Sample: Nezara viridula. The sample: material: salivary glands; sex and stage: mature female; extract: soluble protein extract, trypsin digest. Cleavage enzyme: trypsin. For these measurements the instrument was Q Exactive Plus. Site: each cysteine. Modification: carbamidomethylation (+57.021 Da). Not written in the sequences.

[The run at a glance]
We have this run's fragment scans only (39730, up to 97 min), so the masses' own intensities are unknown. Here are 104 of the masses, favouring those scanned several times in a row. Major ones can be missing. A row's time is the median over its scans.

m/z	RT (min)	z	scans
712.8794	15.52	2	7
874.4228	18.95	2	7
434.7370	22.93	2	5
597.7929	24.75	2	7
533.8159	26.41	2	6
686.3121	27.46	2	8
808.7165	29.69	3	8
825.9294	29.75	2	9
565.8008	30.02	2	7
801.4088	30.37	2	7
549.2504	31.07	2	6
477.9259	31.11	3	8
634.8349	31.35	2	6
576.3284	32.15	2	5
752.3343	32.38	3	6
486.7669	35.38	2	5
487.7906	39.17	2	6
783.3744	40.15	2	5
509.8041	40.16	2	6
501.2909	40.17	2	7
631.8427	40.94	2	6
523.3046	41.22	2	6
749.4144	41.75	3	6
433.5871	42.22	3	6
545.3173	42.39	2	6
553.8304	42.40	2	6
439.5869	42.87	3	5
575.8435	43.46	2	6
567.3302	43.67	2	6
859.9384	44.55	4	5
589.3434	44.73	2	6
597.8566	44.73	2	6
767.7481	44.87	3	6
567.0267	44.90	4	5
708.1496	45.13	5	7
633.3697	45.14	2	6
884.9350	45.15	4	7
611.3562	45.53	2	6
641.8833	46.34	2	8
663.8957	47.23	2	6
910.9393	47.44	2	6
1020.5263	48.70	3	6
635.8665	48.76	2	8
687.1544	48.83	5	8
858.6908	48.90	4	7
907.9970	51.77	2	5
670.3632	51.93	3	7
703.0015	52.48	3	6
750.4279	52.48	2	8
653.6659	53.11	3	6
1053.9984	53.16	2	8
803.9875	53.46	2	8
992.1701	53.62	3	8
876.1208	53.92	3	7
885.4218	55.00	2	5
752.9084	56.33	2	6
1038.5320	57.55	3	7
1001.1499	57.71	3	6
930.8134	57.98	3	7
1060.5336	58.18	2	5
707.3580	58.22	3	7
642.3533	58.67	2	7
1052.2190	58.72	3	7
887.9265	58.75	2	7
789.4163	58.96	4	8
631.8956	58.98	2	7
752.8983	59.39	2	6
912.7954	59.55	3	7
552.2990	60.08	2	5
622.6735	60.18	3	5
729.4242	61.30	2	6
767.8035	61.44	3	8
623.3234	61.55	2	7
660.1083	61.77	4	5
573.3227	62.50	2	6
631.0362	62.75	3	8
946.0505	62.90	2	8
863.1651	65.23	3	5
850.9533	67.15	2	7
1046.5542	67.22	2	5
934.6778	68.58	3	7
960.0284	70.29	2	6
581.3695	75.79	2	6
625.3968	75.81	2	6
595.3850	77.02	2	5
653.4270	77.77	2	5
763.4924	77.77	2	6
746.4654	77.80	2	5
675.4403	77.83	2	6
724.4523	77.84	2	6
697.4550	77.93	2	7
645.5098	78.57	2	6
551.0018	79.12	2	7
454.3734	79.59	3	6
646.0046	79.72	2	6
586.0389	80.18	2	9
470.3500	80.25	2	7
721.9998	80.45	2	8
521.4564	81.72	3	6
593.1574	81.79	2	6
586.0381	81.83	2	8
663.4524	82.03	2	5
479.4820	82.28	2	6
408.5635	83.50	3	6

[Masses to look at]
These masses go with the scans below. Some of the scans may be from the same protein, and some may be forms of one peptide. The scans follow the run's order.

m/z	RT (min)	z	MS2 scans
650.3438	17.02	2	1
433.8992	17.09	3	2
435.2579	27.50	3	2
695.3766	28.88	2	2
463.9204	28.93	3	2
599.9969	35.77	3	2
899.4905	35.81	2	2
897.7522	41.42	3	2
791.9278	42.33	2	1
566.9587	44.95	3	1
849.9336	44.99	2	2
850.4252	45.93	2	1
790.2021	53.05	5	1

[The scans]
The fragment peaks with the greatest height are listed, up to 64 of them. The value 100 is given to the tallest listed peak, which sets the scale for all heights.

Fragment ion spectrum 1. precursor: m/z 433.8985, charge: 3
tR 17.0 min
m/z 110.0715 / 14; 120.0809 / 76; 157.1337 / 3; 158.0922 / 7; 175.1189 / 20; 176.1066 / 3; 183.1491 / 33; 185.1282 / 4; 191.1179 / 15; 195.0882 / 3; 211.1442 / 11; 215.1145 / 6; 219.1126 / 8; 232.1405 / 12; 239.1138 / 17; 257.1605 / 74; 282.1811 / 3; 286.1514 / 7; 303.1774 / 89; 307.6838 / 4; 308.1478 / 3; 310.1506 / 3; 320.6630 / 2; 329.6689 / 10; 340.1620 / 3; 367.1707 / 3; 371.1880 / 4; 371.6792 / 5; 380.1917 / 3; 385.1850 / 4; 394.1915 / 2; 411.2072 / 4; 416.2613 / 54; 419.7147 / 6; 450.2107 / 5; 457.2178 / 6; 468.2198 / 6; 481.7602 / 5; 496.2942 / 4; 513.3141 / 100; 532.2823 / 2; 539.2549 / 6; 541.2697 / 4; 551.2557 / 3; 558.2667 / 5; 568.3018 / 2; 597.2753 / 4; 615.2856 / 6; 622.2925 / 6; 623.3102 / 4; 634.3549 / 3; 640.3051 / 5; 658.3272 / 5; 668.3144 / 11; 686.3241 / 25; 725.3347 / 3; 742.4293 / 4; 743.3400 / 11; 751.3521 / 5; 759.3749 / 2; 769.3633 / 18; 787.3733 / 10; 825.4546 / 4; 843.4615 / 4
Annotation: 175.1189 (y1 +R); 232.1405 (y2 +G); 303.1774 (y3 +A); 416.2613 (y4 +I); 513.3141 (y5 +P); 257.1605 (y5++); 307.6838 (y6++ +T); 843.4615 (y9 +TGA); 219.1126 (b2 +FA); 457.2178 (b4 +TH); 558.2667 (b5 +T); 615.2856 (b6 +G); 308.1478 (b6++); 686.3241 (b7 +A); 787.3733 (b8 +T); 394.1915 (b8++); 158.0922 (y1-NH3); 215.1145 (y2-NH3); 286.1514 (y3-NH3); 825.4546 (y9-H2O); 481.7602 (y10-H2O++); 532.2823 (y11-H2O++); 568.3018 (y12-NH3++); 597.2753 (b6-H2O); 668.3144 (b7-H2O); 769.3633 (b8-H2O); 385.1850 (b8-H2O++); 191.1179 (a2); 658.3272 (a7); 759.3749 (a8); 157.1337 (IA-CO internal); 183.1491 (PI-CO internal); 185.1282 (IA internal); 211.1442 (PI internal); 239.1138 (TH internal); 282.1811 (PIA internal); 310.1506 (ATH internal); 340.1620 (THT internal); 367.1707 (HTGA internal); 110.0715 (imm(H)); 120.0809 (imm(F))
Best match: FATHTGATPIAGR (prob. 0.99)
Source protein: Small ribosomal subunit protein uS2 (NEZAVI_LOCUS2155, A0A9P0H343)

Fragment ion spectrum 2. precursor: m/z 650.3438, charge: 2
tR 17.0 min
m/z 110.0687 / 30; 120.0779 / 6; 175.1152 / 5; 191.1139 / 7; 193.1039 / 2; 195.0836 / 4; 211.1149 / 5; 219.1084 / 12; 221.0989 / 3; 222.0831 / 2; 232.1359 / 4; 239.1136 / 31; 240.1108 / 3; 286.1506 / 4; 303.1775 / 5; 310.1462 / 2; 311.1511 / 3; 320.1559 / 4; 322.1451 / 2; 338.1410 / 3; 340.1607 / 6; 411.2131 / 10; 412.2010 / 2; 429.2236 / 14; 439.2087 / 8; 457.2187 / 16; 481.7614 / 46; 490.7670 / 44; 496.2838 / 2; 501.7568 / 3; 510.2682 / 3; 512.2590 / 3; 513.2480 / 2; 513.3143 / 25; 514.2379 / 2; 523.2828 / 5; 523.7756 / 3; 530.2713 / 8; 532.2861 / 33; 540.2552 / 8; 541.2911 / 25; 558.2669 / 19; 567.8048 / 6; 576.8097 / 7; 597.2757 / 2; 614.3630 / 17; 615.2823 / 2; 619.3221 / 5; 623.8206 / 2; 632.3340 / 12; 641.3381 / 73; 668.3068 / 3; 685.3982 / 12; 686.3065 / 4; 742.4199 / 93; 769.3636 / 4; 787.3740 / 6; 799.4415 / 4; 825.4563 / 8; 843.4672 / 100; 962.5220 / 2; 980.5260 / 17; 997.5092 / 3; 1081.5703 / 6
The same neutral mass as scan 1, in a different charge state and at about the same time. Recurring here: scan 1's b4, b5, b6, b8, y3, y5 and y9.
Annotation: 303.1775 (y3 +AGR); 513.3143 (y5 +PI); 614.3630 (y6 +T); 685.3982 (y7 +A); 742.4199 (y8 +G); 843.4672 (y9 +T); 980.5260 (y10 +H); 490.7670 (y10++); 1081.5703 (y11 +T); 541.2911 (y11++); 576.8097 (y12++ +A); 457.2187 (b4); 558.2669 (b5 +T); 615.2823 (b6 +G); 787.3740 (b8 +AT); 997.5092 (b10 +PI); 286.1506 (y3-NH3); 496.2838 (y5-NH3); 825.4563 (y9-H2O); 962.5220 (y10-H2O); 481.7614 (y10-H2O++); 532.2861 (y11-H2O++); 567.8048 (y12-H2O++); 439.2087 (b4-H2O); 540.2552 (b5-H2O); 597.2757 (b6-H2O); 769.3636 (b8-H2O); 429.2236 (a4); 530.2713 (a5); 641.3381 (precursor-H2O++); 239.1136 (TH internal); 340.1607 (THT internal)
Best match: FATHTGATPIAGR (prob. 0.99)
Source protein: Small ribosomal subunit protein uS2 (NEZAVI_LOCUS2155, A0A9P0H343)

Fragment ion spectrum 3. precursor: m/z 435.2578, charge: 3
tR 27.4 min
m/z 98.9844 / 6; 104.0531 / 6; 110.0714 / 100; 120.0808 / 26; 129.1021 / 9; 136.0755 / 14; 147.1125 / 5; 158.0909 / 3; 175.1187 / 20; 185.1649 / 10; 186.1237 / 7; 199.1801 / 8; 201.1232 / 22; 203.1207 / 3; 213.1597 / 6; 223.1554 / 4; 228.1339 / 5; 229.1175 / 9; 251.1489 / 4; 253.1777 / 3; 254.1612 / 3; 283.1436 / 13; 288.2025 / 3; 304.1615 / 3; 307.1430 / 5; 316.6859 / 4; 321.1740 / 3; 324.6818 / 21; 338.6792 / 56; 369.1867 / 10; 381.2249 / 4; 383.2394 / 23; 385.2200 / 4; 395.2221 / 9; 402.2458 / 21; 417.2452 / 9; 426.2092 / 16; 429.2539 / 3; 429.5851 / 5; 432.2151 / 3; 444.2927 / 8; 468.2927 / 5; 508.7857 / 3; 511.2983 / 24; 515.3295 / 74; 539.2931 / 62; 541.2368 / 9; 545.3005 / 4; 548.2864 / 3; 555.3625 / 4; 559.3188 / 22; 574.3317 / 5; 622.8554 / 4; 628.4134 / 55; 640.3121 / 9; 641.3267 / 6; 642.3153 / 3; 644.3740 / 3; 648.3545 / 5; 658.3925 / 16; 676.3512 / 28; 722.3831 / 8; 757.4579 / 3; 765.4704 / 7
Annotation: 175.1187 (y1 +R); 288.2025 (y2 +L); 402.2458 (y3 +N); 515.3295 (y4 +I); 628.4134 (y5 +I); 765.4704 (y6 +H); 383.2394 (y6++); 468.2927 (y8++ +GI); 574.3317 (y10++ +PD); 254.1612 (b2 +RP); 369.1867 (b3 +D); 426.2092 (b4 +G); 539.2931 (b5 +I); 676.3512 (b6 +H); 338.6792 (b6++); 395.2221 (b7++ +I); 508.7857 (b9++ +IN); 158.0909 (y1-NH3); 385.2200 (y3-NH3); 511.2983 (a5); 648.3545 (a6); 429.2539 (precursor-H2O+++); 429.5851 (precursor-NH3+++); 223.1554 (IH-CO internal); 228.1339 (IN internal); 251.1489 (IH internal); 110.0714 (imm(H))
Best match: RPDGIHIINLR (prob. 0.99)
Source protein: Small ribosomal subunit protein uS2 (NEZAVI_LOCUS2155, A0A9P0H343)

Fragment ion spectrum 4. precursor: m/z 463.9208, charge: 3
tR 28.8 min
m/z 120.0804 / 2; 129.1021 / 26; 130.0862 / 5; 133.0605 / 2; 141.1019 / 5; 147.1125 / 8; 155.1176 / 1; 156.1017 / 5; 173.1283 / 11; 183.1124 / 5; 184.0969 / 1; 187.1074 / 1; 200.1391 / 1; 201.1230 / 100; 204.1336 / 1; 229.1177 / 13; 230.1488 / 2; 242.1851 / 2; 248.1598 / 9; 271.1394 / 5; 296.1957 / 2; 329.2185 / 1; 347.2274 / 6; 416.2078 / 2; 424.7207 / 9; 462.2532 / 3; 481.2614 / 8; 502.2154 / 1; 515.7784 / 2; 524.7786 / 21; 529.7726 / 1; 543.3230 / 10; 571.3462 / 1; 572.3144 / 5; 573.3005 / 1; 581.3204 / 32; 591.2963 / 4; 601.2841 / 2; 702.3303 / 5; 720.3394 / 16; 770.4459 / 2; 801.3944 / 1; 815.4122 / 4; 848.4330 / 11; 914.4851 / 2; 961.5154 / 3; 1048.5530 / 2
Annotation: 147.1125 (y1 +K); 248.1598 (y2 +T); 347.2274 (y3 +V); 462.2532 (y4 +D); 591.2963 (y5 +E); 720.3394 (y6 +E); 848.4330 (y7 +K); 424.7207 (y7++); 961.5154 (y8 +L); 481.2614 (y8++); 1048.5530 (y9 +S); 524.7786 (y9++); 581.3204 (y10++ +L); 229.1177 (b2 +DI); 129.1021 (y1-H2O); 130.0862 (y1-NH3); 230.1488 (y2-H2O); 329.2185 (y3-H2O); 702.3303 (y6-H2O); 416.2078 (y7-NH3++); 515.7784 (y9-H2O++); 572.3144 (y10-H2O++); 201.1230 (a2); 242.1851 (LK internal); 502.2154 (KEED internal)
Best match: DILSLKEEDVTK (prob. 0.99)
Source protein: Small ribosomal subunit protein uS2 (NEZAVI_LOCUS2155, A0A9P0H343)

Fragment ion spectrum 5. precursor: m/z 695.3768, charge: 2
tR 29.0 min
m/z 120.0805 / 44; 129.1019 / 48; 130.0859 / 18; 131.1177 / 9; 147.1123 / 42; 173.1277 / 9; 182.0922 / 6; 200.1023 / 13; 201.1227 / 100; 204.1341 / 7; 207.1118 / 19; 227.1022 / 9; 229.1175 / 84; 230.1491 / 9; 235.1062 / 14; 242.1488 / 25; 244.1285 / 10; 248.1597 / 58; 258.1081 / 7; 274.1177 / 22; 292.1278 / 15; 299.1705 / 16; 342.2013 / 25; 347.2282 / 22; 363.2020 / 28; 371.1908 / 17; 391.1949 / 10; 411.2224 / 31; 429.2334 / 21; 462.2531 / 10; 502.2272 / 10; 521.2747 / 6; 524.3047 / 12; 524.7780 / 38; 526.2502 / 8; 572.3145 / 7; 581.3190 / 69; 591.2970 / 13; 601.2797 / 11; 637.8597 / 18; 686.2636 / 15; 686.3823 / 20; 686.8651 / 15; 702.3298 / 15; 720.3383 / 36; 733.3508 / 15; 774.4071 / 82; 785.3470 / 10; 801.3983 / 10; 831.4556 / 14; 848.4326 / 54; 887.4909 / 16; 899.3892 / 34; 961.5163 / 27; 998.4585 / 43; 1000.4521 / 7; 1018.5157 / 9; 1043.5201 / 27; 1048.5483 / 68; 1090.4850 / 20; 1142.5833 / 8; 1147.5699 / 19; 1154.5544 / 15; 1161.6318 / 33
Same neutral mass as scan 4, at another charge and at about the same time. Shared peaks include that scan's y4, y5, y6, y7, y8, y9, y9++ and y10++.
Annotation: 147.1123 (y1 +K); 248.1597 (y2 +T); 347.2282 (y3 +V); 462.2531 (y4 +D); 591.2970 (y5 +E); 720.3383 (y6 +E); 848.4326 (y7 +K); 961.5163 (y8 +L); 1048.5483 (y9 +S); 524.7780 (y9++); 1161.6318 (y10 +L); 581.3190 (y10++); 637.8597 (y11++ +I); 229.1175 (b2 +DI); 342.2013 (b3 +L); 429.2334 (b4 +S); 1043.5201 (b9); 1142.5833 (b10 +V); 129.1019 (y1-H2O); 130.0859 (y1-NH3); 230.1491 (y2-H2O); 702.3298 (y6-H2O); 572.3145 (y10-H2O++); 411.2224 (b4-H2O); 524.3047 (b5-H2O); 201.1227 (a2); 686.8651 (precursor-NH3++)
Best match: DILSLKEEDVTK (prob. 0.99)
Source protein: Small ribosomal subunit protein uS2 (NEZAVI_LOCUS2155, A0A9P0H343)
Likely interfering peptide: FSGVVNVCYDTK, 2+, precursor 694.83. Ions: 235.1062 (b2); 292.1278 (b3); 391.1949 (b4); 526.2502 (y4); 785.3470 (y6); 899.3892 (y7); 998.4585 (y8); 1154.5544 (y10)

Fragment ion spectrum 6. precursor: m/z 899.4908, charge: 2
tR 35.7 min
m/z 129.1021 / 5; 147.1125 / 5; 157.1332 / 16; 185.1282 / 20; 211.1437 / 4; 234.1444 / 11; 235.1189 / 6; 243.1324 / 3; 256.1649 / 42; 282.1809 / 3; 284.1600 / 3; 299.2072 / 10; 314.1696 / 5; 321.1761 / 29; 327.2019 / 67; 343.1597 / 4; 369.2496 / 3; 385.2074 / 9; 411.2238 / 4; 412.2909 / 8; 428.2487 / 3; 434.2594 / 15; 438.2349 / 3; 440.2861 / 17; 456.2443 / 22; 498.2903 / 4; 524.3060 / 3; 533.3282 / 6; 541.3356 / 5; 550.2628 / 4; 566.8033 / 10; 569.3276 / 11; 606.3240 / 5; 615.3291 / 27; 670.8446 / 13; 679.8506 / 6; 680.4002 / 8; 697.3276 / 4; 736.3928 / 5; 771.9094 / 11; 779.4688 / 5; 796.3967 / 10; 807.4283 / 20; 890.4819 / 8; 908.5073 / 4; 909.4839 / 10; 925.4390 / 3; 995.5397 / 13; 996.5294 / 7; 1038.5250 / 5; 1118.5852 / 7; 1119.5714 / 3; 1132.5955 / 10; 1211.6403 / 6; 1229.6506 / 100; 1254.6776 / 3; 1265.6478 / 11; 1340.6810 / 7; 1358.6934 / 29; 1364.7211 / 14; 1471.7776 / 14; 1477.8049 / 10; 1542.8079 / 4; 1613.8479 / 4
Annotation: 147.1125 (y1 +K); 234.1444 (y2 +S); 321.1761 (y3 +S); 434.2594 (y4 +I); 533.3282 (y5 +V); 680.4002 (y6 +F); 779.4688 (y7 +V); 908.5073 (y8 +E); 995.5397 (y9 +S); 1132.5955 (y10 +H); 566.8033 (y10++); 1229.6506 (y11 +P); 615.3291 (y11++); 1358.6934 (y12 +E); 679.8506 (y12++); 1471.7776 (y13 +I); 736.3928 (y13++); 1542.8079 (y14 +A); 771.9094 (y14++); 1613.8479 (y15 +A); 807.4283 (y15++); 185.1282 (b2 +AI); 256.1649 (b3 +A); 327.2019 (b4 +A); 440.2861 (b5 +I); 569.3276 (b6 +E); 1118.5852 (b11); 1265.6478 (b12 +F); 1364.7211 (b13 +V); 1477.8049 (b14 +I); 129.1021 (y1-H2O); 1211.6403 (y11-H2O); 606.3240 (y11-H2O++); 1340.6810 (y12-H2O); 670.8446 (y12-H2O++); 157.1332 (a2); 299.2072 (a4); 412.2909 (a5); 541.3356 (a6); 235.1189 (PH internal); 243.1324 (IE internal); 314.1696 (AIE internal); 369.2496 (IAAI internal); 385.2074 (AAIE internal); 411.2238 (AIEP internal); 550.2628 (PHSEV internal); 697.3276 (PHSEVF internal)
Best match: AIAAIEPHSEVFVISSK (prob. 0.99)
Source protein: Small ribosomal subunit protein uS2 (NEZAVI_LOCUS2155, A0A9P0H343)

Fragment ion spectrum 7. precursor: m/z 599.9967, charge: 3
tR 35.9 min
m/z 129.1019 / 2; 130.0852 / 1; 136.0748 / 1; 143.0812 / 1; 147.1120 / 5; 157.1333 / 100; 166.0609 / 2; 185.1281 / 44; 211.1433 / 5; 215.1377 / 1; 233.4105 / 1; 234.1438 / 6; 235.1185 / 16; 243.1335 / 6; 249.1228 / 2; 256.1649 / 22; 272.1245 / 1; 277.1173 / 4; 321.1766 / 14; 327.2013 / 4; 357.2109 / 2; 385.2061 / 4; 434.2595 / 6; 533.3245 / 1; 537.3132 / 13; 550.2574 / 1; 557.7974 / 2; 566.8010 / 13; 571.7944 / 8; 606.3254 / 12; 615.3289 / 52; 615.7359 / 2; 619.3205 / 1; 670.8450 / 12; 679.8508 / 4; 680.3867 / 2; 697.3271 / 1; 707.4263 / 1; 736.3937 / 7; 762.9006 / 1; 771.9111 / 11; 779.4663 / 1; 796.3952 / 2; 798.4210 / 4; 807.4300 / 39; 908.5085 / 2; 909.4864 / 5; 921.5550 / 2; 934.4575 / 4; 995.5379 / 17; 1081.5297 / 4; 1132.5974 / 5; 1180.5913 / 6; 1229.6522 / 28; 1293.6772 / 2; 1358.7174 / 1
Same neutral mass as scan 6, in a different charge state and at about the same time. The peaks in common include that scan's y10, y10++, y11, y11++, y12++, y13++, y14++ and y15++.
Annotation: 147.1120 (y1 +K); 234.1438 (y2 +S); 321.1766 (y3 +S); 434.2595 (y4 +I); 533.3245 (y5 +V); 779.4663 (y7 +VF); 908.5085 (y8 +E); 995.5379 (y9 +S); 1132.5974 (y10 +H); 566.8010 (y10++); 1229.6522 (y11 +P); 615.3289 (y11++); 679.8508 (y12++ +E); 736.3937 (y13++ +I); 771.9111 (y14++ +A); 807.4300 (y15++ +A); 185.1281 (b2 +AI); 256.1649 (b3 +A); 327.2013 (b4 +A); 129.1019 (y1-H2O); 130.0852 (y1-NH3); 557.7974 (y10-H2O++); 606.3254 (y11-H2O++); 670.8450 (y12-H2O++); 762.9006 (y14-H2O++); 798.4210 (y15-H2O++); 157.1333 (a2); 143.0812 (AA internal); 215.1377 (IE-CO internal); 235.1185 (PH internal); 243.1335 (IE internal); 385.2061 (AAIE internal); 550.2574 (PHSEV internal); 697.3271 (PHSEVF internal)
Best match: AIAAIEPHSEVFVISSK (prob. 0.99)
Source protein: Small ribosomal subunit protein uS2 (NEZAVI_LOCUS2155, A0A9P0H343)

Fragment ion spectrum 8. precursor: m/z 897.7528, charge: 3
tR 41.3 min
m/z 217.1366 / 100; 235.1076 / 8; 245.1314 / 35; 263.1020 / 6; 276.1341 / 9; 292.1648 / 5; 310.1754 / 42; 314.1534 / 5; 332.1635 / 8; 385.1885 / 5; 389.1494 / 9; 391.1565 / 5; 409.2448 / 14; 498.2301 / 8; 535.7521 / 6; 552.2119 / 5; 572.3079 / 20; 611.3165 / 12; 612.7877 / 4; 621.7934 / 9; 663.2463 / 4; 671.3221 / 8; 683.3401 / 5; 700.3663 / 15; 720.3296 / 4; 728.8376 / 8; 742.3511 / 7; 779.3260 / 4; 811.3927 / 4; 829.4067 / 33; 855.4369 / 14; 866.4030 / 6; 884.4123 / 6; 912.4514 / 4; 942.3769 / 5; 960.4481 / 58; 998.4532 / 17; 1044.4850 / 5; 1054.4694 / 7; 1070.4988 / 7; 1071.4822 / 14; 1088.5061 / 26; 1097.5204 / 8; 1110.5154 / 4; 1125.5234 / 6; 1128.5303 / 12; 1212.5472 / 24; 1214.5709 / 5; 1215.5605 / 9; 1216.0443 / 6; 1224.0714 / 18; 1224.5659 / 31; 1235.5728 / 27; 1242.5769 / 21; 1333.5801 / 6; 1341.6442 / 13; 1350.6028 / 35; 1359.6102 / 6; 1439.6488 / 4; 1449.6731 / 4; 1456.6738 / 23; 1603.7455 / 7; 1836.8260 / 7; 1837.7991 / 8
Annotation: 310.1754 (y2 +YK); 409.2448 (y3 +V); 572.3079 (y4 +Y); 700.3663 (y5 +Q); 829.4067 (y6 +E); 960.4481 (y7 +M); 1088.5061 (y8 +Q); 1235.5728 (y9 +F); 1350.6028 (y10 +D); 1449.6731 (y11 +V); 1224.0714 (y21++); 245.1314 (b2 +ML); 332.1635 (b3 +S); 742.3511 (b7); 855.4369 (b8 +I); 912.4514 (b9 +G); 1128.5303 (b11 +SE); 1242.5769 (b12 +N); 621.7934 (b12++); 1341.6442 (b13 +V); 671.3221 (b13++); 1456.6738 (b14 +D); 728.8376 (b14++); 1603.7455 (b15 +F); 866.4030 (b16++ +Q); 292.1648 (y2-H2O); 683.3401 (y5-NH3); 811.3927 (y6-H2O); 1070.4988 (y8-H2O); 1071.4822 (y8-NH3); 535.7521 (y8-H2O++); 1333.5801 (y10-NH3); 314.1534 (b3-H2O); 385.1885 (b4-H2O); 1110.5154 (b11-H2O); 1224.5659 (b12-H2O); 612.7877 (b12-H2O++); 1439.6488 (b14-NH3); 720.3296 (b14-NH3++); 217.1366 (a2); 235.1076 (DF-CO internal); 263.1020 (DF internal); 276.1341 (FQ internal); 389.1494 (QME internal); 552.2119 (MEQY internal)
Best match: MLSATTHIGSENVDFQMEQYVYK (prob. 0.99)
Source protein: Small ribosomal subunit protein uS2 (NEZAVI_LOCUS2155, A0A9P0H343)

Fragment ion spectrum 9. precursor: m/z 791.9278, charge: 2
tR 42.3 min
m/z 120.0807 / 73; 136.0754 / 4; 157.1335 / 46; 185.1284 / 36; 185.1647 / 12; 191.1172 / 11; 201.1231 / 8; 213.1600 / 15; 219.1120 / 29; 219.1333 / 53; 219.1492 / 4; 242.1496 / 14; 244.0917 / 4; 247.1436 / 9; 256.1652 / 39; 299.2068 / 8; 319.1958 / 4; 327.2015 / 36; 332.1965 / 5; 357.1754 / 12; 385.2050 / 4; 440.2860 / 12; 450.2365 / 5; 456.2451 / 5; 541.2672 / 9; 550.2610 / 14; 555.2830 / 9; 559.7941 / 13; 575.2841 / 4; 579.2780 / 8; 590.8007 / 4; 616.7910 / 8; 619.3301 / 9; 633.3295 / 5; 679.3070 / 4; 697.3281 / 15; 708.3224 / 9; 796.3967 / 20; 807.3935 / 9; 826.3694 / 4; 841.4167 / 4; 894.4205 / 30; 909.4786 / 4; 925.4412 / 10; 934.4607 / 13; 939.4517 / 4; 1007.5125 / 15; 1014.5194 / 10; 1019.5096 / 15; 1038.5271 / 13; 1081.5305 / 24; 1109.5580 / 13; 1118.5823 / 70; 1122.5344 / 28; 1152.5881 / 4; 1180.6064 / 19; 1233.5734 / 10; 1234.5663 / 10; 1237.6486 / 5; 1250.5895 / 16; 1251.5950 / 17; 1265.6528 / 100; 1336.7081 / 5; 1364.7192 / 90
Against scan 6, this peptide measures about 215.13 Da lighter. The peaks in common include scan 6's b2, b3, b4, b5, b11, b12 and b13. Moved by the same mass: scan 6's y4 to 219.1333 (y2 here), y11 to 1014.5194 (y9 here).
Annotation: 219.1333 (y2 +IS); 1014.5194 (y9); 185.1284 (b2 +AI); 256.1652 (b3 +A); 327.2015 (b4 +A); 440.2860 (b5 +I); 1019.5096 (b10); 1118.5823 (b11 +V); 559.7941 (b11++); 1265.6528 (b12 +F); 633.3295 (b12++); 1364.7192 (b13 +V); 201.1231 (y2-H2O); 450.2365 (y8-H2O++); 157.1335 (a2); 299.2068 (a4); 1237.6486 (a12); 185.1647 (VI-CO internal); 213.1600 (VI internal); 219.1492 (VF-CO internal); 247.1436 (VF internal); 385.2050 (AAIE internal); 550.2610 (PHSEV internal); 697.3281 (PHSEVF internal); 120.0807 (imm(F))
Best match: AIAAIEPHSEVFVIS (prob. 0.99)
Source protein: Small ribosomal subunit protein uS2 (NEZAVI_LOCUS2155, A0A9P0H343)

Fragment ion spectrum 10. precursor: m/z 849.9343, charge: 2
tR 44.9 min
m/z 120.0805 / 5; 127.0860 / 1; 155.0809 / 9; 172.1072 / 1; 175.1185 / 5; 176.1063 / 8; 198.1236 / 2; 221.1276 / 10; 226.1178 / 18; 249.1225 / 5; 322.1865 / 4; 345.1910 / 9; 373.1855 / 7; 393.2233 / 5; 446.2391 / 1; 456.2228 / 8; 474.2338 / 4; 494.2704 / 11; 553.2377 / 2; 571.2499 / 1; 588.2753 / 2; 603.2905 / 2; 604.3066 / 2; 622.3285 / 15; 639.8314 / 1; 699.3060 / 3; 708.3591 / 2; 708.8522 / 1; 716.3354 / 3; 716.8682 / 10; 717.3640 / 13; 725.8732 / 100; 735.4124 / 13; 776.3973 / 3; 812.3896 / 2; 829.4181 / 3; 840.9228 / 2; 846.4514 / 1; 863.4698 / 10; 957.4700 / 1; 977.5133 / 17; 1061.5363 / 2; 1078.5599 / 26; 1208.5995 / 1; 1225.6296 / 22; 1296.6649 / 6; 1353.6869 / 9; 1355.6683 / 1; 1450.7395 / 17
Annotation: 175.1185 (y1 +R); 322.1865 (y2 +F); 393.2233 (y3 +A); 494.2704 (y4 +T); 622.3285 (y5 +Q); 735.4124 (y6 +I); 863.4698 (y7 +Q); 977.5133 (y8 +N); 1078.5599 (y9 +T); 1225.6296 (y10 +F); 1296.6649 (y11 +A); 1353.6869 (y12 +G); 1450.7395 (y13 +P); 725.8732 (y13++); 776.3973 (y14++ +T); 249.1225 (b2 +FT); 474.2338 (b5 +PGA); 846.4514 (y7-NH3); 1061.5363 (y9-NH3); 1208.5995 (y10-NH3); 604.3066 (y10-H2O++); 639.8314 (y11-H2O++); 716.8682 (y13-H2O++); 717.3640 (y13-NH3++); 456.2228 (b5-H2O); 603.2905 (b6-H2O); 221.1276 (a2); 446.2391 (a5); 840.9228 (precursor-H2O++); 127.0860 (PG-CO internal); 155.0809 (PG internal); 226.1178 (PGA internal); 373.1855 (PGAF internal); 588.2753 (PGAFTN internal); 120.0805 (imm(F))
Best match: FTPGAFTNQIQTAFR (prob. 0.99)
Source protein: Small ribosomal subunit protein uS2 (NEZAVI_LOCUS2155, A0A9P0H343)

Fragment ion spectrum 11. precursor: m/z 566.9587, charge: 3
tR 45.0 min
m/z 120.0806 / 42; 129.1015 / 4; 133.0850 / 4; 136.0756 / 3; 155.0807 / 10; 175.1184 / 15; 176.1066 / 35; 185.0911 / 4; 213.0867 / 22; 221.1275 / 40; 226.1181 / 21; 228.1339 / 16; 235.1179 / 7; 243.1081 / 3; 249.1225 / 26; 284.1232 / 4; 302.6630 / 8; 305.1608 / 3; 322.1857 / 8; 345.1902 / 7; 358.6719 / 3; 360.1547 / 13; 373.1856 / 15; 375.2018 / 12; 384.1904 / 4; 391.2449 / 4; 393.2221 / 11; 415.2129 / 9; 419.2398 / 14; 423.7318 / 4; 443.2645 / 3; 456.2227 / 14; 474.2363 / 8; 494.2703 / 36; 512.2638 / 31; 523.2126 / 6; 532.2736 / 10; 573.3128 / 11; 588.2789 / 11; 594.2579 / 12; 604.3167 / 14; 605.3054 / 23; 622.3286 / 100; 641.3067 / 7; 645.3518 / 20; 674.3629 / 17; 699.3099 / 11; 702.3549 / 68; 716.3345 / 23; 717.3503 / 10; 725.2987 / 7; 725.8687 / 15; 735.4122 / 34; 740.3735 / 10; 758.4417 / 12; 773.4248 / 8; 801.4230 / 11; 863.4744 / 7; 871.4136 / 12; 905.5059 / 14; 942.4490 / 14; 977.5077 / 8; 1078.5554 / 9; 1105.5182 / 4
Same neutral mass as scan 10, at another charge and at about the same time. Recurring here: that scan's y3, y4, y5, y6, y7, y8, y9 and y13++.
Annotation: 175.1184 (y1 +R); 322.1857 (y2 +F); 393.2221 (y3 +A); 494.2703 (y4 +T); 622.3286 (y5 +Q); 735.4122 (y6 +I); 863.4744 (y7 +Q); 977.5077 (y8 +N); 1078.5554 (y9 +T); 725.8687 (y13++); 249.1225 (b2 +FT); 474.2363 (b5 +PGA); 305.1608 (y2-NH3); 604.3167 (y5-H2O); 605.3054 (y5-NH3); 302.6630 (y5-H2O++); 423.7318 (y7-NH3++); 717.3503 (y13-NH3++); 456.2227 (b5-H2O); 221.1275 (a2); 155.0807 (PG internal); 226.1181 (PGA internal); 243.1081 (NQ internal); 373.1856 (PGAF internal); 588.2789 (PGAFTN internal); 120.0806 (imm(F))
Best match: FTPGAFTNQIQTAFR (prob. 0.99)
Source protein: Small ribosomal subunit protein uS2 (NEZAVI_LOCUS2155, A0A9P0H343)

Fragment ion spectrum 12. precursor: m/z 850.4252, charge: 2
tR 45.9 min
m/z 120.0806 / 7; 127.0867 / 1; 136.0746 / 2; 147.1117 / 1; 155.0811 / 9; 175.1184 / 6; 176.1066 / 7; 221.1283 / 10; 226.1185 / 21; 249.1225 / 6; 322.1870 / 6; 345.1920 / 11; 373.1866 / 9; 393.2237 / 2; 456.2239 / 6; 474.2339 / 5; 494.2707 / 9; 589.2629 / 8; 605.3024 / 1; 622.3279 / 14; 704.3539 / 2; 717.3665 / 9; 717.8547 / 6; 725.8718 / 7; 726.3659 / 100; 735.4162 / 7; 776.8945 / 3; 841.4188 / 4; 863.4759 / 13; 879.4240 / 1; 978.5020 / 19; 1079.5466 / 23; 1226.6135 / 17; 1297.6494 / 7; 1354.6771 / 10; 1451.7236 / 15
Compared with scan 11, the neutral mass is about 0.98 Da heavier. Recurring here: that scan's b5, y1, y2, y3, y4, y5, y6 and y7. Moved by the same mass, divided by the ion's charge: that scan's y8 to 978.5020, y9 to 1079.5466, y13++ to 726.3659.
Annotation: 175.1184 (y1 +R); 322.1870 (y2 +F); 393.2237 (y3 +A); 494.2707 (y4 +T); 622.3279 (y5 +Q); 735.4162 (y6 +I); 863.4759 (y7 +Q); 978.5020 (y8 +N(deam)); 1079.5466 (y9 +T); 1226.6135 (y10 +F); 1297.6494 (y11 +A); 1354.6771 (y12 +G); 1451.7236 (y13 +P); 726.3659 (y13++); 776.8945 (y14++ +T); 249.1225 (b2 +FT); 474.2339 (b5 +PGA); 605.3024 (y5-NH3); 717.3665 (y13-H2O++); 717.8547 (y13-NH3++); 456.2239 (b5-H2O); 221.1283 (a2); 841.4188 (precursor-H2O++); 127.0867 (PG-CO internal); 155.0811 (PG internal); 226.1185 (PGA internal); 373.1866 (PGAF internal); 589.2629 (PGAFTN(deam) internal); 120.0806 (imm(F))
Best match: FTPGAFTN(deam)QIQTAFR (prob. 0.99)
Source protein: Small ribosomal subunit protein uS2 (NEZAVI_LOCUS2155, A0A9P0H343)

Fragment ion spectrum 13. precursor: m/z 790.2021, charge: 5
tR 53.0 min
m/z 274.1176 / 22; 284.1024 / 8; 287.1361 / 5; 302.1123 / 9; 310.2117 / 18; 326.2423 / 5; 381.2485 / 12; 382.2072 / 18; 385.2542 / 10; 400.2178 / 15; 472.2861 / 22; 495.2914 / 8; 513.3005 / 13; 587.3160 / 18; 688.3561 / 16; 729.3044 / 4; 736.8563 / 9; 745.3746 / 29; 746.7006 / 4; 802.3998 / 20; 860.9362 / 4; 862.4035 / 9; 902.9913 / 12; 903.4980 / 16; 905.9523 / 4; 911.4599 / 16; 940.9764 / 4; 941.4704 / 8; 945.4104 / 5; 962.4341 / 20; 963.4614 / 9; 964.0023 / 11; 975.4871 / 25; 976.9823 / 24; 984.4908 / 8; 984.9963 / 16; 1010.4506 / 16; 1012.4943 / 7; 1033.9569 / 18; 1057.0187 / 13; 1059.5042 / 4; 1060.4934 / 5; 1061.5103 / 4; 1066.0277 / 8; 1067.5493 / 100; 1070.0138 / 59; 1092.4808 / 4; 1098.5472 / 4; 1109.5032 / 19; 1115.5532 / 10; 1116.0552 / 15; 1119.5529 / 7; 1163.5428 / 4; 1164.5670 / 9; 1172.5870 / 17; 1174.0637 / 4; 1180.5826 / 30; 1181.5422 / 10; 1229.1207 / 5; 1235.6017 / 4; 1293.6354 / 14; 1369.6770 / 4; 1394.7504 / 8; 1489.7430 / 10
Annotation: 385.2542 (y3 +PLR); 472.2861 (y4 +S); 587.3160 (y5 +D); 688.3561 (y6 +T); 802.3998 (y7 +N); 962.4341 (y8 +C); 1109.5032 (y9 +F); 1293.6354 (y11 +IA); 1489.7430 (y13 +PV); 745.3746 (y13++); 326.2423 (b3 +LLV); 1369.6770 (b12); 940.9764 (b17++); 984.4908 (b18++ +S); 1066.0277 (b19++ +Y); 1115.5532 (b20++ +V); 1172.5870 (b21++ +N); 1229.1207 (b22++ +I); 945.4104 (y8-NH3); 1092.4808 (y9-NH3); 736.8563 (y13-NH3++); 975.4871 (b18-H2O++); 1057.0187 (b19-H2O++); 310.2117 (IPV internal); 381.2485 (PVIA internal); 729.3044 (PHNDHQ internal); 941.4704 (b17++ iso1); 984.9963 (b18++ iso1); 1116.0552 (b20++ iso1)
Best match: LLVVTDPHNDHQPITEASYVNIPVIAFCNTDSPLR as its M+1 isotope (prob. 0.90)
Source protein: Small ribosomal subunit protein uS2 (NEZAVI_LOCUS2155, A0A9P0H343)

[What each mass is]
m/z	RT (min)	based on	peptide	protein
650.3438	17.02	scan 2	FATHTGATPIAGR	Small ribosomal subunit protein uS2 (A0A9P0H343)
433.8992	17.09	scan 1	FATHTGATPIAGR	Small ribosomal subunit protein uS2 (A0A9P0H343)
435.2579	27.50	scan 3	RPDGIHIINLR	Small ribosomal subunit protein uS2 (A0A9P0H343)
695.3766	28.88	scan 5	DILSLKEEDVTK	Small ribosomal subunit protein uS2 (A0A9P0H343)
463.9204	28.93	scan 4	DILSLKEEDVTK	Small ribosomal subunit protein uS2 (A0A9P0H343)
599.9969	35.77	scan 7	AIAAIEPHSEVFVISSK	Small ribosomal subunit protein uS2 (A0A9P0H343)
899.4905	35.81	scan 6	AIAAIEPHSEVFVISSK	Small ribosomal subunit protein uS2 (A0A9P0H343)
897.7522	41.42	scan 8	MLSATTHIGSENVDFQMEQYVYK	Small ribosomal subunit protein uS2 (A0A9P0H343)
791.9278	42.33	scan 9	AIAAIEPHSEVFVIS	Small ribosomal subunit protein uS2 (A0A9P0H343)
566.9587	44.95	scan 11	FTPGAFTNQIQTAFR	Small ribosomal subunit protein uS2 (A0A9P0H343)
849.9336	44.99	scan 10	FTPGAFTNQIQTAFR	Small ribosomal subunit protein uS2 (A0A9P0H343)
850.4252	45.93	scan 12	FTPGAFTN(deam)QIQTAFR	Small ribosomal subunit protein uS2 (A0A9P0H343)
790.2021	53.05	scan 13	LLVVTDPHNDHQPITEASYVNIPVIAFCNTDSPLR as its M+1 isotope	Small ribosomal subunit protein uS2 (A0A9P0H343)

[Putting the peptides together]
- Scans 1, 2, 3, 4, 5, 6, 7, 8, 9, 10, 11, 12 and 13: 8 peptides of Small ribosomal subunit protein uS2 (NEZAVI_LOCUS2155, A0A9P0H343). These scans cover residues 6-40, 42-52, 64-80, 90-117 and 121-155 of its 293 residues.